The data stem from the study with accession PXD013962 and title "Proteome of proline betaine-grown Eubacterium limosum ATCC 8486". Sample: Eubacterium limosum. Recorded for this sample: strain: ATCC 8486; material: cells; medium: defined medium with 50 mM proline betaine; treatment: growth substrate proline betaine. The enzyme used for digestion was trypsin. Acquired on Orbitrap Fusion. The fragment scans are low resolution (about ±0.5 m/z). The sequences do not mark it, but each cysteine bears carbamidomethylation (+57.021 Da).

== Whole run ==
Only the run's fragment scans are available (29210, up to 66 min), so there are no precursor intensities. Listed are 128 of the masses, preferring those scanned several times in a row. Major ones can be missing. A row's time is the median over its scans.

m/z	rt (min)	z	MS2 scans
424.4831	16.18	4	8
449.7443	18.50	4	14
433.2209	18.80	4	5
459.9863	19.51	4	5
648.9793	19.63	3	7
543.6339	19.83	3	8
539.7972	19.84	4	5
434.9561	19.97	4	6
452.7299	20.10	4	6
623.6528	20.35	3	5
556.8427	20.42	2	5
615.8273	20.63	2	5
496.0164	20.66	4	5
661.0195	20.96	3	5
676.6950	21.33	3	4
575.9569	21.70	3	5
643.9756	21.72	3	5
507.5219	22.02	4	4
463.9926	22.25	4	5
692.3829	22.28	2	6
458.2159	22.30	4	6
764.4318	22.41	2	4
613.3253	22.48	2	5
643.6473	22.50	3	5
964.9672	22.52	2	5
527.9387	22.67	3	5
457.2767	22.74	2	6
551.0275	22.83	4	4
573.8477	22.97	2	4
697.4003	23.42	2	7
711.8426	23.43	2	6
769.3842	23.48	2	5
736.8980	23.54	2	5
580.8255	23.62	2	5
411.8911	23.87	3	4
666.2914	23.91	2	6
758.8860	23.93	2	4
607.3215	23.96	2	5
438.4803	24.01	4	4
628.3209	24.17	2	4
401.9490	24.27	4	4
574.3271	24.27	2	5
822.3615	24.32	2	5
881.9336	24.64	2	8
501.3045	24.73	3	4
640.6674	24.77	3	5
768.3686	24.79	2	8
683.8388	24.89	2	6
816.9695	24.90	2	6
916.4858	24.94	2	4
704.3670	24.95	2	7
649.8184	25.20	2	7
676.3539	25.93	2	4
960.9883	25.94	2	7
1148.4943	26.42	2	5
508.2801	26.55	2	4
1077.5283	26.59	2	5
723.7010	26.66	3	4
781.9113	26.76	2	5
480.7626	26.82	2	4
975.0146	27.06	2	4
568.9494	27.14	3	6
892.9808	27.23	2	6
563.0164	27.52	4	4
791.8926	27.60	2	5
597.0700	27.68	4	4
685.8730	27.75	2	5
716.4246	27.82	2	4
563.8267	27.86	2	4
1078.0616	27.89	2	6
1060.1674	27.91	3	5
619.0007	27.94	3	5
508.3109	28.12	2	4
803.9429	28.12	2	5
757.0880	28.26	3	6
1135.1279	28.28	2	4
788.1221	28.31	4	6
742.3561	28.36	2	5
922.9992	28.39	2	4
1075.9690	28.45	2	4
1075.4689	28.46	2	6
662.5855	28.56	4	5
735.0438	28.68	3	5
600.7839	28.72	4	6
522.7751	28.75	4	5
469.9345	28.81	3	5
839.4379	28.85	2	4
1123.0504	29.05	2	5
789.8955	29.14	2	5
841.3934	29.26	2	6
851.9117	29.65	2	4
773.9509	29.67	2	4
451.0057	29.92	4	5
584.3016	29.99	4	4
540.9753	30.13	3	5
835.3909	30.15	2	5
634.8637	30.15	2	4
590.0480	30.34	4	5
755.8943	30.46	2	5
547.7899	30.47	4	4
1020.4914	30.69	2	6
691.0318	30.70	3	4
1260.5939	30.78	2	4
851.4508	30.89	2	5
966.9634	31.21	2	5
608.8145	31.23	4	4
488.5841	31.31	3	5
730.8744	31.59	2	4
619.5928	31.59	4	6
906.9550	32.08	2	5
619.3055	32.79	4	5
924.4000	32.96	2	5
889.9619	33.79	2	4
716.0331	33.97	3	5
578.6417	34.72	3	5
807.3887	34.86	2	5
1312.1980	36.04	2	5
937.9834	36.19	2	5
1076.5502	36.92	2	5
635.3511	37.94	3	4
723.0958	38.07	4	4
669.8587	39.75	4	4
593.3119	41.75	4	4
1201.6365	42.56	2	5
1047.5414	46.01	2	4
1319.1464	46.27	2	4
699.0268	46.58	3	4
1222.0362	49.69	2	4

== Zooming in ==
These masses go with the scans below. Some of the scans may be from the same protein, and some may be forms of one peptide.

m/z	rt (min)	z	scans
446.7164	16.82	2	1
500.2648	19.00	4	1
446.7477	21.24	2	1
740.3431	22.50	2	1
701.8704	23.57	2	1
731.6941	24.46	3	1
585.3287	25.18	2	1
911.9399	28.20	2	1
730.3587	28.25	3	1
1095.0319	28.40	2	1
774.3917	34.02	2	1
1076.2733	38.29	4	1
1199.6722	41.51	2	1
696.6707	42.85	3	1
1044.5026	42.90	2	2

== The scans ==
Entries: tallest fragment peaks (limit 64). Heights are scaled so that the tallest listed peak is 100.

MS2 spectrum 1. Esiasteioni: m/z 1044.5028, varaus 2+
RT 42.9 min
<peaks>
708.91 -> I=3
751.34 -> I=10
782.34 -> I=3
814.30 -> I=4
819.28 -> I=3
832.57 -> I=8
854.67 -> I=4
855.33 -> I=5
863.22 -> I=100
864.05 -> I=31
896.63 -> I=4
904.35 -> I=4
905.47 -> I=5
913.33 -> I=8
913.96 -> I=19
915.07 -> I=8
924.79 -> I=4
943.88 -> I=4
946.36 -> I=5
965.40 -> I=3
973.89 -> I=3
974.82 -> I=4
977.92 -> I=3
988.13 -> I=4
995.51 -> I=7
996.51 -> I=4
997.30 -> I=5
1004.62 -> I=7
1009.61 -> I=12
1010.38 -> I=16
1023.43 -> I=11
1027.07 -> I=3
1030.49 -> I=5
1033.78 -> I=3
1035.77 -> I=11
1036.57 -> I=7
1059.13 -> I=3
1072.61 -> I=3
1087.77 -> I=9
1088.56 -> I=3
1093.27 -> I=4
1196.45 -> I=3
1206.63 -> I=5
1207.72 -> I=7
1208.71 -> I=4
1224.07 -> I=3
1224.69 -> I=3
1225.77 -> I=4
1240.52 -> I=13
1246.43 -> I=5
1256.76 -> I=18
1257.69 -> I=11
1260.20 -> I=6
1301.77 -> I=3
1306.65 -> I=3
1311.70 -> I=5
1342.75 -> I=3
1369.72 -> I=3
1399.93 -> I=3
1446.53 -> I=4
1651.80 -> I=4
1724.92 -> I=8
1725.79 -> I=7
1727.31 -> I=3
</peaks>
Marked peaks: {"y7": 751.34, "b7": 832.57, "y15++": 863.22, "b8": 946.36, "y9": 995.51, "y9 isotope": 996.51, "precursor-H2O++": 1035.77, "b10-H2O": 1206.63, "b10": 1224.69, "y11": 1256.76, "y11 isotope": 1257.69, "y12": 1369.72, "y15": 1724.92, "y15 isotope": 1725.79}
Potential peptides:
1) DFTPEEINFMLDYAAALK	99%
Source protein: Ornithine carbamoyltransferase (B2M23_00890, A0AAC9QR83)

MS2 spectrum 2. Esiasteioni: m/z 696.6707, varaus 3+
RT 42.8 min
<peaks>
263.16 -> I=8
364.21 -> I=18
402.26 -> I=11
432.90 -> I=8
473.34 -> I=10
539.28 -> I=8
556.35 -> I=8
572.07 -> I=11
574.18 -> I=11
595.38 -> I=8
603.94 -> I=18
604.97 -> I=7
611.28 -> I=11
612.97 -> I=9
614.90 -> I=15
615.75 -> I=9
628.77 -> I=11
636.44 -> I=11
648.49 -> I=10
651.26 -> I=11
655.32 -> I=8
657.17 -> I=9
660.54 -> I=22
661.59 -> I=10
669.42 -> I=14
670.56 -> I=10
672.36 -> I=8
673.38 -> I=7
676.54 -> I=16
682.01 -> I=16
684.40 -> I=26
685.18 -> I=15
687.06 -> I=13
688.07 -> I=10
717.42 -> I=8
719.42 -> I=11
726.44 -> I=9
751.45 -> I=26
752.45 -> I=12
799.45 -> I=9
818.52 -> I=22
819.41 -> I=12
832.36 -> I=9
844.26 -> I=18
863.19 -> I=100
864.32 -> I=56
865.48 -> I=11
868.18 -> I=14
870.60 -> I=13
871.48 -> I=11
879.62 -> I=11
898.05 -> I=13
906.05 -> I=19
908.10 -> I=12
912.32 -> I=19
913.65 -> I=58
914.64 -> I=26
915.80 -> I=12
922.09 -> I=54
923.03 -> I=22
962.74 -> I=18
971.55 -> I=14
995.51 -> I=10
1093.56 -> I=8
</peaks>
Same neutral mass as scan 1, in a different charge state and at about the same time. The peaks in common include scan 1's b7, y7, y9 and y15++.
Marked peaks: {"b2": 263.16, "b3": 364.21, "y4": 402.26, "y8++": 432.90, "y5": 473.34, "y10++": 572.07, "b10++": 612.97, "y11++": 628.77, "y6": 636.44, "b11++": 669.42, "b6": 719.42, "y7": 751.45, "y7 isotope": 752.45, "b7": 832.36, "y15++": 863.19, "b15-H2O++": 870.60, "b15++": 879.62, "y16++": 913.65, "b17++": 971.55, "y9": 995.51, "b9": 1093.56}
Potential peptides:
1) DFTPEEINFMLDYAAALK	99%
Source protein: Ornithine carbamoyltransferase (B2M23_00890, A0AAC9QR83)

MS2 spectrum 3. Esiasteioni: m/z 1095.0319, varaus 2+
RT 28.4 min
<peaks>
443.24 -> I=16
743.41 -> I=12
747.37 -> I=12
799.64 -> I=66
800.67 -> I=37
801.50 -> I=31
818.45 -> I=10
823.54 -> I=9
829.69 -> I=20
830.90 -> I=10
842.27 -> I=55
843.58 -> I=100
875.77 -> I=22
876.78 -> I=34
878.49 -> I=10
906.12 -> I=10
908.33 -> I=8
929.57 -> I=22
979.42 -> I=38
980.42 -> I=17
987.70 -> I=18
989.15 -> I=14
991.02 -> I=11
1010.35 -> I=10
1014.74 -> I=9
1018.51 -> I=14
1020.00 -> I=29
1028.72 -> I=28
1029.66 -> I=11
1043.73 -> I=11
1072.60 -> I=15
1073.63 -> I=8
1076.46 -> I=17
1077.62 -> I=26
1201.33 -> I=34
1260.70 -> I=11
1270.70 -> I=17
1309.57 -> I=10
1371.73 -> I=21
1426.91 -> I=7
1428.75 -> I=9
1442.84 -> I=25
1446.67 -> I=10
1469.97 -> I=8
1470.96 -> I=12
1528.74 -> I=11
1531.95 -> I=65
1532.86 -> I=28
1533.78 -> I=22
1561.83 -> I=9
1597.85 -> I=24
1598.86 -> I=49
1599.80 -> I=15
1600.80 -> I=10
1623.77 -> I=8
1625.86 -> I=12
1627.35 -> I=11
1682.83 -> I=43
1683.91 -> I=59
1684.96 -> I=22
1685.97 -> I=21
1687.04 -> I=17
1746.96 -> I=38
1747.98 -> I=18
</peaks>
Marked peaks: {"y4": 443.24, "y7": 743.41, "b7": 747.37, "b8": 818.45, "y9": 929.57, "b19++": 979.42, "y19++": 1010.35, "y10": 1028.72, "y10 isotope": 1029.66, "b12": 1260.70, "y12": 1270.70, "y13": 1371.73, "b14-H2O": 1428.75, "y14": 1442.84, "b14": 1446.67, "b15": 1561.83, "b17": 1746.96, "b17 isotope": 1747.98}
Potential peptides:
1) AVMCATLATNQVDADGKPIVD	99%
Source protein: Ornithine carbamoyltransferase (B2M23_00890, A0AAC9QR83)

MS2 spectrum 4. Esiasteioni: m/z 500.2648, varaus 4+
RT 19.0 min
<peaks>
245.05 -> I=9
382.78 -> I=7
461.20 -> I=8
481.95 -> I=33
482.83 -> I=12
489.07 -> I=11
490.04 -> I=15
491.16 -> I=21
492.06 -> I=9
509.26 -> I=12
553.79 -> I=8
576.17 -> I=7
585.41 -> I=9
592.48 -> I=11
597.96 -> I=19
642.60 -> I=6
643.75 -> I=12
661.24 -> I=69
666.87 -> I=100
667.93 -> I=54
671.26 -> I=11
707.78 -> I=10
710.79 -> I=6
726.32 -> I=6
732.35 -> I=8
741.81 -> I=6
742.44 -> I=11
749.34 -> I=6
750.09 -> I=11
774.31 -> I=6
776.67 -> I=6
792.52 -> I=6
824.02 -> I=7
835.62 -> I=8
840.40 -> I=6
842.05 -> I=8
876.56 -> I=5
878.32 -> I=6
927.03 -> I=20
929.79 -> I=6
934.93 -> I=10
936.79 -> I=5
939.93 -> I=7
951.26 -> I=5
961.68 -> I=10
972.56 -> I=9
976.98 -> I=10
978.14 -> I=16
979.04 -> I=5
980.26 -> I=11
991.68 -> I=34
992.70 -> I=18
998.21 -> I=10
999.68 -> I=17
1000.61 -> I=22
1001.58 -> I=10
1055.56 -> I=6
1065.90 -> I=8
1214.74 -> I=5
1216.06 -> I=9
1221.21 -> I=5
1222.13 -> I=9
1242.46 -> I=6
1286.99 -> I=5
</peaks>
Marked peaks: no assignments
Potential peptides: no reliable match

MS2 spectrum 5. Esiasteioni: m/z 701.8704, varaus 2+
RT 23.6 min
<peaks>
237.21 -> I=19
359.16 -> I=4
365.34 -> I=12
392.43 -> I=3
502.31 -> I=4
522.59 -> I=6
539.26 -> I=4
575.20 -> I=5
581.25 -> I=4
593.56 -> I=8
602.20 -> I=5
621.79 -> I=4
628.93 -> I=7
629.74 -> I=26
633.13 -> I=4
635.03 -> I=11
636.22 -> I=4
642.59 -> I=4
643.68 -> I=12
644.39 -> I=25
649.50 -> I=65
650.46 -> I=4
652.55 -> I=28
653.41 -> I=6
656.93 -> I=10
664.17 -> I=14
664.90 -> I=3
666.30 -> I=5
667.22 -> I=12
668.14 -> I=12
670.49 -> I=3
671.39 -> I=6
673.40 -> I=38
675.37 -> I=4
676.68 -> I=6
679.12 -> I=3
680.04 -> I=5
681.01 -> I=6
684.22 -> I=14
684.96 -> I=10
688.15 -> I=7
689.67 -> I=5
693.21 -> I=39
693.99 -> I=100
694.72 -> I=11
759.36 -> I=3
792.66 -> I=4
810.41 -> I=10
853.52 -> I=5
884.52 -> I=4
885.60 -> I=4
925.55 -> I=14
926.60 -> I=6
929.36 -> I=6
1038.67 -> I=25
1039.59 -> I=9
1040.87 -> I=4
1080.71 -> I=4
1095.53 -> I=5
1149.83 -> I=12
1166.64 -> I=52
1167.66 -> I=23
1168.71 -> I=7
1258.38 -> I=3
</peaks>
Marked peaks: {"b2": 237.21, "b3": 365.34, "y4": 392.43, "y5": 539.26, "b5": 593.56, "y6 or y12++": 652.55, "precursor-H2O++": 693.21, "y8": 810.41, "y9": 925.55, "y9 isotope": 926.60, "y10": 1038.67, "y10 isotope": 1039.59, "b10-H2O": 1080.71, "y11": 1166.64, "y11 isotope": 1167.66}
Potential peptides:
1) VHQIDSAIFSGTK	99%
Source protein: Type IV pili twitching motility protein PilT (B2M23_01635, A0AAC9QRI5)

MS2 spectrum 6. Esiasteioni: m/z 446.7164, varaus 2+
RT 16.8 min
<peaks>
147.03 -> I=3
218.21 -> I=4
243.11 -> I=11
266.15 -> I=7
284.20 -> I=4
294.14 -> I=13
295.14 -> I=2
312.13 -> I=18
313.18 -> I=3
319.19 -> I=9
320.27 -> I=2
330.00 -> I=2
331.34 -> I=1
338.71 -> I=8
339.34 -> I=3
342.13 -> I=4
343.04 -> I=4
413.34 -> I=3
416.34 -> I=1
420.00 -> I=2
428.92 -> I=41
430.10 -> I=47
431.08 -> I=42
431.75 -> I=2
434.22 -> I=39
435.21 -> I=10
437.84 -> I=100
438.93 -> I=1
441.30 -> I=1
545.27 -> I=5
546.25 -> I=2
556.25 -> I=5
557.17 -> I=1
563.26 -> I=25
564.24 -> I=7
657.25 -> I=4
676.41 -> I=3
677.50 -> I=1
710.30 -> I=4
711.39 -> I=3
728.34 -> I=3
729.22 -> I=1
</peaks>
Marked peaks: {"y1": 147.03, "y2": 218.21, "b3-H2O": 312.13, "y3": 319.19, "y6++": 338.71, "y4": 434.22, "y4 isotope": 435.21, "precursor-H2O++": 437.84, "y5-H2O": 545.27, "b5-H2O": 556.25, "b5-H2O isotope": 557.17, "y5": 563.26, "y5 isotope": 564.24, "b6-H2O": 657.25, "y6": 676.41, "y6 isotope": 677.50, "b7-H2O": 728.34, "b7-H2O isotope": 729.22}
Potential peptides:
1) ESIEDTAK	99%
Source protein: Ornithine carbamoyltransferase (B2M23_00890, A0AAC9QR83)

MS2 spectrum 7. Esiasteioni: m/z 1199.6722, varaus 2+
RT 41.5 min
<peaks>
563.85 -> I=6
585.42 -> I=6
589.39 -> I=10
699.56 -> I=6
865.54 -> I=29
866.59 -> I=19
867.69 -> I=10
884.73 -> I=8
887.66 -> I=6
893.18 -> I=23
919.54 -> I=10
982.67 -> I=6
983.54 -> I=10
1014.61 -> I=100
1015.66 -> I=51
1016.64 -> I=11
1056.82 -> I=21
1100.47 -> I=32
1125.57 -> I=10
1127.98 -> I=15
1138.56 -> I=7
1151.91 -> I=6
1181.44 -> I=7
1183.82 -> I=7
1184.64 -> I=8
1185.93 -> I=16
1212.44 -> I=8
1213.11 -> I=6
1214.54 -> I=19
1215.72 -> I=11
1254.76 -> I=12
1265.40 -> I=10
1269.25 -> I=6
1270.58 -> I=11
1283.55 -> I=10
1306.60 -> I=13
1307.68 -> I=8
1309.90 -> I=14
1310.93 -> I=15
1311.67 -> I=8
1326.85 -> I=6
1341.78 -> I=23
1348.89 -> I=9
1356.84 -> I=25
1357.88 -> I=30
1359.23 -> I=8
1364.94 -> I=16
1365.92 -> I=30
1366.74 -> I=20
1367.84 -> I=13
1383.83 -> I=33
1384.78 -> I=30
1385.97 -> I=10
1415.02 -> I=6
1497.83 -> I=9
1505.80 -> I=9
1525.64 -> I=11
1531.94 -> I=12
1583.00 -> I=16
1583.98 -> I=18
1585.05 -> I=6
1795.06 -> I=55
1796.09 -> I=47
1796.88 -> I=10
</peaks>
Marked peaks: {"b6-H2O": 585.42, "y5": 589.39, "b10": 983.54, "y9": 1014.61, "y9 isotope": 1015.66, "y20++": 1056.82, "y21++": 1100.47, "b12": 1183.82, "y12-H2O": 1309.90, "b14": 1383.83, "b14 isotope": 1384.78, "y13": 1415.02, "y15": 1583.00, "y15 isotope": 1583.98, "y17": 1795.06, "y17 isotope": 1796.09}
Potential peptides:
1) VVSFGLPDPASLSIPQTVLELSK with an M+1 precursor	90%
Source protein: Type IV pili twitching motility protein PilT (B2M23_01635, A0AAC9QRI5)

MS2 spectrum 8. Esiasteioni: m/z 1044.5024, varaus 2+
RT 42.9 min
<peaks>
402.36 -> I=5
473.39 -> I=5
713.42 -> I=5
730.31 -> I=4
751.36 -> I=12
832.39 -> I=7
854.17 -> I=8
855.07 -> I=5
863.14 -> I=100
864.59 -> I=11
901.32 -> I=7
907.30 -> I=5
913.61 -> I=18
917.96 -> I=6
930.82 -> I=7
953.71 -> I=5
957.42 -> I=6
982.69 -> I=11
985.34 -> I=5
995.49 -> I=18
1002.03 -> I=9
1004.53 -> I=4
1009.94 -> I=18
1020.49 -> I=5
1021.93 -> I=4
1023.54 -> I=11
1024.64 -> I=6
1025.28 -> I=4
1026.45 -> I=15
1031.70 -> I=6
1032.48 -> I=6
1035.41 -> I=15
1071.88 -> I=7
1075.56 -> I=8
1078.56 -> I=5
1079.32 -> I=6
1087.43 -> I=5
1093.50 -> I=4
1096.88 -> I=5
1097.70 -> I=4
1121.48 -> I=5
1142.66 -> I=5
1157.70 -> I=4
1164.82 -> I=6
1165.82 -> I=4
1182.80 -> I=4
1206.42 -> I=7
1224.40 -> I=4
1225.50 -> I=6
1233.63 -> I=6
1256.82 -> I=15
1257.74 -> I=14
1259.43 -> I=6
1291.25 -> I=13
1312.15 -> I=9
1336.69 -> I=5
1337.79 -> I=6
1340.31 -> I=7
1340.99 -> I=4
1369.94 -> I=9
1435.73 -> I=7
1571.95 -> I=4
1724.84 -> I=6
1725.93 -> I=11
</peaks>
Same neutral mass as scan 2, at another charge and at about the same time. Shared peaks include that scan's b7, b9, y4, y5, y7, y9, y15++ and y16++.
Marked peaks: {"y4": 402.36, "y5": 473.39, "y7": 751.36, "b7": 832.39, "y15++": 863.14, "y8": 864.59, "y16++": 913.61, "y9": 995.49, "precursor-H2O++": 1035.41, "b9-H2O": 1075.56, "b9": 1093.50, "y10": 1142.66, "b10": 1224.40, "y11": 1256.82, "y11 isotope": 1257.74, "b11": 1337.79, "y12": 1369.94, "b12-NH3": 1435.73, "y15": 1724.84}
Potential peptides:
1) DFTPEEINFMLDYAAALK	99%
Source protein: Ornithine carbamoyltransferase (B2M23_00890, A0AAC9QR83)

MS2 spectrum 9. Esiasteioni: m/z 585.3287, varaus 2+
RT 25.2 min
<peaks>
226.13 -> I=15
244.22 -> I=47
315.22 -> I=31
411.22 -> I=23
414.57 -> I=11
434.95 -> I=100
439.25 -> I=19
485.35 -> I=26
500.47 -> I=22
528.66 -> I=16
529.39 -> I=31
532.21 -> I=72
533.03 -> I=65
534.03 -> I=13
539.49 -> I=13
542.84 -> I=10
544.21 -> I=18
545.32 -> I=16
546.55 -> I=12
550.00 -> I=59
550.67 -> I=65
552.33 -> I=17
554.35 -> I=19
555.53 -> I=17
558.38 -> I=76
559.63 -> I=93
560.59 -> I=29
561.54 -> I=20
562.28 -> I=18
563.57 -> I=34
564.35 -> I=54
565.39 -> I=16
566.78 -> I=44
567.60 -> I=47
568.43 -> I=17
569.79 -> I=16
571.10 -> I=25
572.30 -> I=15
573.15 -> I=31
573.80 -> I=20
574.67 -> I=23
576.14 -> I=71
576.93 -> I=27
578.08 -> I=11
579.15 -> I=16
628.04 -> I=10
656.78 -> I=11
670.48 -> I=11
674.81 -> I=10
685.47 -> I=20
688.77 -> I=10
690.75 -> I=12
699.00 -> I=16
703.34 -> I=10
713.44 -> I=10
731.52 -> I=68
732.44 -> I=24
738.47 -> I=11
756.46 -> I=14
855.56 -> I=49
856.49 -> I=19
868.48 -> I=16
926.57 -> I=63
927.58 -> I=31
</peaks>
Marked peaks: {"y2": 244.22, "y3": 315.22, "a4": 411.22, "y8++": 434.95, "b4": 439.25, "y5": 485.35, "y9++": 500.47, "precursor-H2O++": 576.14, "b6": 685.47, "y7": 731.52, "y7 isotope": 732.44, "b7-H2O": 738.47, "b7": 756.46, "b8": 855.56, "b8 isotope": 856.49, "y8": 868.48, "b9": 926.57, "b9 isotope": 927.58}
Potential peptides:
1) LGMHFVAVAPK	99%
Source protein: Ornithine carbamoyltransferase (B2M23_00890, A0AAC9QR83)

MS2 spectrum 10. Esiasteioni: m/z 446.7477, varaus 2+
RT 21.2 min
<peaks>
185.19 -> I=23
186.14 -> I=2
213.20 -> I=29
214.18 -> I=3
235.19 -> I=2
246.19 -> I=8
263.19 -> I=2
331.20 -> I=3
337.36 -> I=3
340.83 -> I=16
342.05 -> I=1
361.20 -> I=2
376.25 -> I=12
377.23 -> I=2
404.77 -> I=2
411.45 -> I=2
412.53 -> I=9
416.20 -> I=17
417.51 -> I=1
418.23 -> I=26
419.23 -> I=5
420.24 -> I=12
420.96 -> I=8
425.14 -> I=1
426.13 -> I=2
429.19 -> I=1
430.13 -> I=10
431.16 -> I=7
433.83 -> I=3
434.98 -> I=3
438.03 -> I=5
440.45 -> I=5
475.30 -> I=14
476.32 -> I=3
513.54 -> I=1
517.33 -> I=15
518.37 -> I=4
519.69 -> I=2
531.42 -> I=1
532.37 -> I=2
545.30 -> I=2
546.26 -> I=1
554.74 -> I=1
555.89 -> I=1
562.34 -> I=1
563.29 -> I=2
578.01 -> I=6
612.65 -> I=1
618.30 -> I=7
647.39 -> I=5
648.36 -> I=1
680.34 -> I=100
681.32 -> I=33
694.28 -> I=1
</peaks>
Marked peaks: {"a2": 185.19, "b2": 213.20, "y2": 246.19, "y6++": 340.83, "y3": 361.20, "b3": 376.25, "b3 isotope": 377.23, "y4": 418.23, "y4 isotope": 419.23, "b4": 475.30, "b4 isotope": 476.32, "y5": 517.33, "y5 isotope": 518.37, "b5": 532.37, "b6": 647.39, "b6 isotope": 648.36, "y6": 680.34, "y6 isotope": 681.32}
Potential peptides:
1) LVYVGDAR	99%
Source protein: Ornithine carbamoyltransferase (B2M23_00890, A0AAC9QR83)

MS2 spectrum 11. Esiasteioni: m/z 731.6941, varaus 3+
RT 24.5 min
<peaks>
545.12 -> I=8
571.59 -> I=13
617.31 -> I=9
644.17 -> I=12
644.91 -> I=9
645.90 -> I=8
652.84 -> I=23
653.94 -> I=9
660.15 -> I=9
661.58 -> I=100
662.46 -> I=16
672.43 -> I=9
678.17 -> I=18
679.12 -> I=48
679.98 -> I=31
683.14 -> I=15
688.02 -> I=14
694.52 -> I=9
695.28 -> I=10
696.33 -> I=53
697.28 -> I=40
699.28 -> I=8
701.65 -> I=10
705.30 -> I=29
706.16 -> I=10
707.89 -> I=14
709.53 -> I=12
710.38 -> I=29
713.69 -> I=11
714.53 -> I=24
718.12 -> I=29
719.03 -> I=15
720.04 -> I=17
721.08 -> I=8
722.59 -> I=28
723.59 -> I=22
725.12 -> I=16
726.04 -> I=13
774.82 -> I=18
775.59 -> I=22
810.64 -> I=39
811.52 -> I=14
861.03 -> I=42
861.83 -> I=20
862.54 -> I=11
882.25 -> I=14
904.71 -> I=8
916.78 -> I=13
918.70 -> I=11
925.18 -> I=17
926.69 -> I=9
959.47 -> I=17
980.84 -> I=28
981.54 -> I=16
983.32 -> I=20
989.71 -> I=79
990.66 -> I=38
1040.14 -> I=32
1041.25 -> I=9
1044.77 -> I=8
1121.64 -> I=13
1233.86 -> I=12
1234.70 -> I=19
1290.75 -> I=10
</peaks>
Marked peaks: {"y10++": 571.59, "y11++": 652.84, "y13++": 774.82, "y14++": 810.64, "y15++": 861.03, "y16++": 925.18, "b17++": 959.47, "y17++": 989.71, "y18++": 1040.14}
Potential peptides:
1) ITEQTALMYSQNHESLAQK with an M+1 precursor	99%
Source protein: Type IV pili twitching motility protein PilT (B2M23_01635, A0AAC9QRI5)

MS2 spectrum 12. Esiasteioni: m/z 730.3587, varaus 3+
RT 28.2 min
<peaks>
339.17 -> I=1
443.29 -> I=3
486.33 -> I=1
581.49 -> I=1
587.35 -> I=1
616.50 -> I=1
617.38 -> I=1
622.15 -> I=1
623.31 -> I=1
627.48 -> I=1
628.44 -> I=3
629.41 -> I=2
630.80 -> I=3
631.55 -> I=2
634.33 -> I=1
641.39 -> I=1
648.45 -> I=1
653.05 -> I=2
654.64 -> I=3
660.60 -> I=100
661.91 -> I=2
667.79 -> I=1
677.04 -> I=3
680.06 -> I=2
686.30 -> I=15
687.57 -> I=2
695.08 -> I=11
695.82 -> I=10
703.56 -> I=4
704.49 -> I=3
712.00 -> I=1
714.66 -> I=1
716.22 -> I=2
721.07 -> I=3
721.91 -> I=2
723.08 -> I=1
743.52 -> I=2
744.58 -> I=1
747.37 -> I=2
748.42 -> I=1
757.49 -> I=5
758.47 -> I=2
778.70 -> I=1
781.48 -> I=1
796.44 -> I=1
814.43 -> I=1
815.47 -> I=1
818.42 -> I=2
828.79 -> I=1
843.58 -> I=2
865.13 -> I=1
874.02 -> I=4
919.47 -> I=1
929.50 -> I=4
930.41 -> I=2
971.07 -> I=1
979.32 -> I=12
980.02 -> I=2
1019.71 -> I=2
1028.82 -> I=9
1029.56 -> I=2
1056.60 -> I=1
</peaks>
Same neutral mass as scan 3, at another charge and at about the same time. Recurring here: that scan's b19++, y4, y7 and y9.
Marked peaks: {"y4": 443.29, "y6": 628.44, "b12++": 630.80, "y13++": 686.30, "y7": 743.52, "y7 isotope": 744.58, "b17++": 874.02, "y9": 929.50, "y9 isotope": 930.41, "b19++": 979.32, "b20-H2O++": 1019.71, "b20++": 1028.82}
Potential peptides:
1) AVMCATLATNQVDADGKPIVD	99%
Source protein: Ornithine carbamoyltransferase (B2M23_00890, A0AAC9QR83)

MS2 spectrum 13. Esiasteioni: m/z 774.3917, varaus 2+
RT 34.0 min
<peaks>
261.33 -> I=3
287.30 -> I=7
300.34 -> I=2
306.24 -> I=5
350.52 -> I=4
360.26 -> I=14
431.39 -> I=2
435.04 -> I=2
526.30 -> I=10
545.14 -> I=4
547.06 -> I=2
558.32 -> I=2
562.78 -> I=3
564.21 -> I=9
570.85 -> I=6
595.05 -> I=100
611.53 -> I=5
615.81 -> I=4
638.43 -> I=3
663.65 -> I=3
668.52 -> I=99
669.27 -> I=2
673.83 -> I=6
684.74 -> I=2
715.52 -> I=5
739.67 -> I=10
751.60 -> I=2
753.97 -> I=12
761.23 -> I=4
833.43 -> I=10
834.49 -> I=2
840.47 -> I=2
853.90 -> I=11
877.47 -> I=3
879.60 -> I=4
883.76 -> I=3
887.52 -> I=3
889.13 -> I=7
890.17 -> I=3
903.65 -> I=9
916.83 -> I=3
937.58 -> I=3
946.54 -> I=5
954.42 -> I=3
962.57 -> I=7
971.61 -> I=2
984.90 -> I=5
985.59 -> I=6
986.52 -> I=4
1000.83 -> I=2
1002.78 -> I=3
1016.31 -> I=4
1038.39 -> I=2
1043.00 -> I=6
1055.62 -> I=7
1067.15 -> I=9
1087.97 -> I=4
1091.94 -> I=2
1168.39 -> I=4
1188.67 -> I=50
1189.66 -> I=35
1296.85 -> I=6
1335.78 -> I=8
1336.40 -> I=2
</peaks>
Marked peaks: {"y2": 306.24, "b3": 360.26, "a5": 558.32, "y4": 564.21, "y10++": 595.05, "y11++": 668.52, "b6": 715.52, "y7": 833.43, "y7 isotope": 834.49, "y8": 962.57, "y10": 1188.67, "y10 isotope": 1189.66, "y11": 1335.78}
Potential peptides:
1) VLFPEEGLVEEMR	99%
Source protein: Ornithine carbamoyltransferase (B2M23_00890, A0AAC9QR83)

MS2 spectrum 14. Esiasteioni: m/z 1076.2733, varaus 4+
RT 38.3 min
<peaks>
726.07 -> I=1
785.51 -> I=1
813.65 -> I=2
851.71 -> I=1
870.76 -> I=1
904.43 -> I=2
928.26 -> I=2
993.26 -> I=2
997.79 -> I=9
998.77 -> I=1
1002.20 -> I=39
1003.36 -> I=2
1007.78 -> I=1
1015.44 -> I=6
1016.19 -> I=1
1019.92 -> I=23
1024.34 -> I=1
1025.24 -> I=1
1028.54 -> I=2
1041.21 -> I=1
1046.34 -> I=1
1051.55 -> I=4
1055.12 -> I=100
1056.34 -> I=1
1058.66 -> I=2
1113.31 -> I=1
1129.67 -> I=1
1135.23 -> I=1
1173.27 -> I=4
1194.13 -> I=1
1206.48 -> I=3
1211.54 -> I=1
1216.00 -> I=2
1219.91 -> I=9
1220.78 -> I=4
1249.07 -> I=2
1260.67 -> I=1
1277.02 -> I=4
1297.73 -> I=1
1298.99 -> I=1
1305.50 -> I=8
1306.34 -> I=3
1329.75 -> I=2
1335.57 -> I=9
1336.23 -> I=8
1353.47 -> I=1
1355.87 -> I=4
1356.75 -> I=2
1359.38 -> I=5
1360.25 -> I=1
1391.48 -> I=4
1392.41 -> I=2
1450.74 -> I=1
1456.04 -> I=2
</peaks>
Marked peaks: {"y21+++": 813.65, "y21++": 1219.91, "y22++": 1277.02, "y23++": 1305.50, "y35+++": 1335.57, "y24++": 1355.87}
Potential peptides:
1) LLAPYQVNTEMMEATGNPDVIFLHCLPSFHDLNTDVAK with an M+1 precursor	85%
Source protein: Ornithine carbamoyltransferase (B2M23_00890, A0AAC9QR83)

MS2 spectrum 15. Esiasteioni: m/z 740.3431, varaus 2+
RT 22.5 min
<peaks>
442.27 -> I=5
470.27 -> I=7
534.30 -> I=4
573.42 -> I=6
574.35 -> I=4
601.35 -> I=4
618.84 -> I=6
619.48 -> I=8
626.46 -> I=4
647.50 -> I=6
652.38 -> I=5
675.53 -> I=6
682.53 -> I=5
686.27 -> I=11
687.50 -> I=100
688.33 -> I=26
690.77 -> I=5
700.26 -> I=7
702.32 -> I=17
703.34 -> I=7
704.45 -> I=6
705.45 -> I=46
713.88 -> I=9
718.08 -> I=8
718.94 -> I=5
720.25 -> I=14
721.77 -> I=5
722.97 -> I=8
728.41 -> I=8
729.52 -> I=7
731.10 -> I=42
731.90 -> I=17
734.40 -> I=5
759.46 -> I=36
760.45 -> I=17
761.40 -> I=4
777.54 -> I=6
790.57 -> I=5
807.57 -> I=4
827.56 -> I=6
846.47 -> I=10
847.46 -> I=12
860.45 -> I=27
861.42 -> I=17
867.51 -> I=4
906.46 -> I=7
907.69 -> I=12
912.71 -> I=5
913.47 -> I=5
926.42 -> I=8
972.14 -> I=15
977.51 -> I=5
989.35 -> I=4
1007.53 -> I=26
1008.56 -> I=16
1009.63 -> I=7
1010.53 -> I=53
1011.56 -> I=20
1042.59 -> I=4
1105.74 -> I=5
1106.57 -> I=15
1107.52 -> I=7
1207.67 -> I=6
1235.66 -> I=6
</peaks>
Marked peaks: {"y4": 534.30, "b6-H2O": 601.35, "b7-H2O": 702.32, "b7-H2O isotope": 703.34, "b7": 720.25, "precursor-H2O++": 731.10, "y6": 759.46, "y6 isotope": 760.45, "y7": 860.45, "y7 isotope": 861.42, "y8": 1007.53, "y8 isotope": 1008.56, "y9": 1106.57, "y9 isotope": 1107.52, "y10": 1235.66}
Potential peptides:
1) GEGEVFTPQETER with an M+1 precursor	99%
Source protein: Type IV pili twitching motility protein PilT (B2M23_01635, A0AAC9QRI5)

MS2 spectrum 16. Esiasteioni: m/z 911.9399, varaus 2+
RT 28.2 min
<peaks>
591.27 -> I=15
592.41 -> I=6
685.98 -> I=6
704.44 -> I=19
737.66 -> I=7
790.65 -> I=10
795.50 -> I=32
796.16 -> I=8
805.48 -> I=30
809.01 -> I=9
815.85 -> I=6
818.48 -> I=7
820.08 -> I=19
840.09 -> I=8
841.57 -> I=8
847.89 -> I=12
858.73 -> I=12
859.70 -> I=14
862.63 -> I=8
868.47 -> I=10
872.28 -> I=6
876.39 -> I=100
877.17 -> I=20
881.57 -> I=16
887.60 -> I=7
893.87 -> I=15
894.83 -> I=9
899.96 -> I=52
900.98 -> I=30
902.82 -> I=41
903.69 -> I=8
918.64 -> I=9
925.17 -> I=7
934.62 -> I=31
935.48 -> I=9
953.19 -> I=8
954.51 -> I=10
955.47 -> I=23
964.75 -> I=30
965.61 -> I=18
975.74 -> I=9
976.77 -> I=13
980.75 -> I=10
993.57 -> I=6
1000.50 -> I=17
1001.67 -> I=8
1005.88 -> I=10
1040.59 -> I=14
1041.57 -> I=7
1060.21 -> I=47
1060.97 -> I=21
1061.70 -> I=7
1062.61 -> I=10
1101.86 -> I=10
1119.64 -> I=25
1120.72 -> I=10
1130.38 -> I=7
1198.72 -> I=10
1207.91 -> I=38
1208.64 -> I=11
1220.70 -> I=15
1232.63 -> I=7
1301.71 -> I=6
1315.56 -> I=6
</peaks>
Marked peaks: {"y5": 591.27, "y5 isotope": 592.41, "y6 or b6": 704.44, "y7": 805.48, "b8": 818.48, "y15++": 820.08, "y16++": 876.39, "precursor-H2O++": 902.82, "y8": 918.64, "b10-H2O": 1000.50, "b10-H2O isotope": 1001.67, "y10": 1062.61, "y11": 1119.64, "y11 isotope": 1120.72, "y12": 1220.70, "b12": 1232.63}
Potential peptides:
1) AICEETGGSITLTDDIK	99%
Source protein: Ornithine carbamoyltransferase (B2M23_00890, A0AAC9QR83)

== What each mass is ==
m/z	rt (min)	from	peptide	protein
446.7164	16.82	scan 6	ESIEDTAK	Ornithine carbamoyltransferase (A0AAC9QR83)
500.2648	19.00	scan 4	no label	-
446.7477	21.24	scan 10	LVYVGDAR	Ornithine carbamoyltransferase (A0AAC9QR83)
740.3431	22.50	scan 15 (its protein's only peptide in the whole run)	GEGEVFTPQETER with an M+1 precursor	Type IV pili twitching motility protein PilT (A0AAC9QRI5) (rests on one peptide)
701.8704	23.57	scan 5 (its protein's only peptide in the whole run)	VHQIDSAIFSGTK	Type IV pili twitching motility protein PilT (A0AAC9QRI5) (rests on one peptide)
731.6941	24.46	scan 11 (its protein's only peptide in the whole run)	ITEQTALMYSQNHESLAQK with an M+1 precursor	Type IV pili twitching motility protein PilT (A0AAC9QRI5) (rests on one peptide)
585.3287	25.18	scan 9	LGMHFVAVAPK	Ornithine carbamoyltransferase (A0AAC9QR83)
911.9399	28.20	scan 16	AICEETGGSITLTDDIK	Ornithine carbamoyltransferase (A0AAC9QR83)
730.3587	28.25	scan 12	AVMCATLATNQVDADGKPIVD	Ornithine carbamoyltransferase (A0AAC9QR83)
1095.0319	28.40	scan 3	AVMCATLATNQVDADGKPIVD	Ornithine carbamoyltransferase (A0AAC9QR83)
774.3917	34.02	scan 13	VLFPEEGLVEEMR	Ornithine carbamoyltransferase (A0AAC9QR83)
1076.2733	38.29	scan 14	LLAPYQVNTEMMEATGNPDVIFLHCLPSFHDLNTDVAK with an M+1 precursor	Ornithine carbamoyltransferase (A0AAC9QR83)
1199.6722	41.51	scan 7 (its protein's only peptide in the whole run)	VVSFGLPDPASLSIPQTVLELSK with an M+1 precursor	Type IV pili twitching motility protein PilT (A0AAC9QRI5) (rests on one peptide)
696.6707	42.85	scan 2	DFTPEEINFMLDYAAALK	Ornithine carbamoyltransferase (A0AAC9QR83)
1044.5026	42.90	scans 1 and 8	DFTPEEINFMLDYAAALK	Ornithine carbamoyltransferase (A0AAC9QR83)

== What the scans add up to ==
- Scans 1, 2, 3, 6, 8, 9, 10, 12, 13, 14 and 16: 8 peptides of Ornithine carbamoyltransferase (B2M23_00890, A0AAC9QR83). These scans cover residues 15-32, 87-94, 156-163, 177-217, 246-283 and 321-341 of its 341 residues.
- Scans 5, 7, 11 and 15: 4 peptides of Type IV pili twitching motility protein PilT (B2M23_01635, A0AAC9QRI5). These scans cover residues 37-49, 101-123, 301-313 and 332-350 of its 355 residues.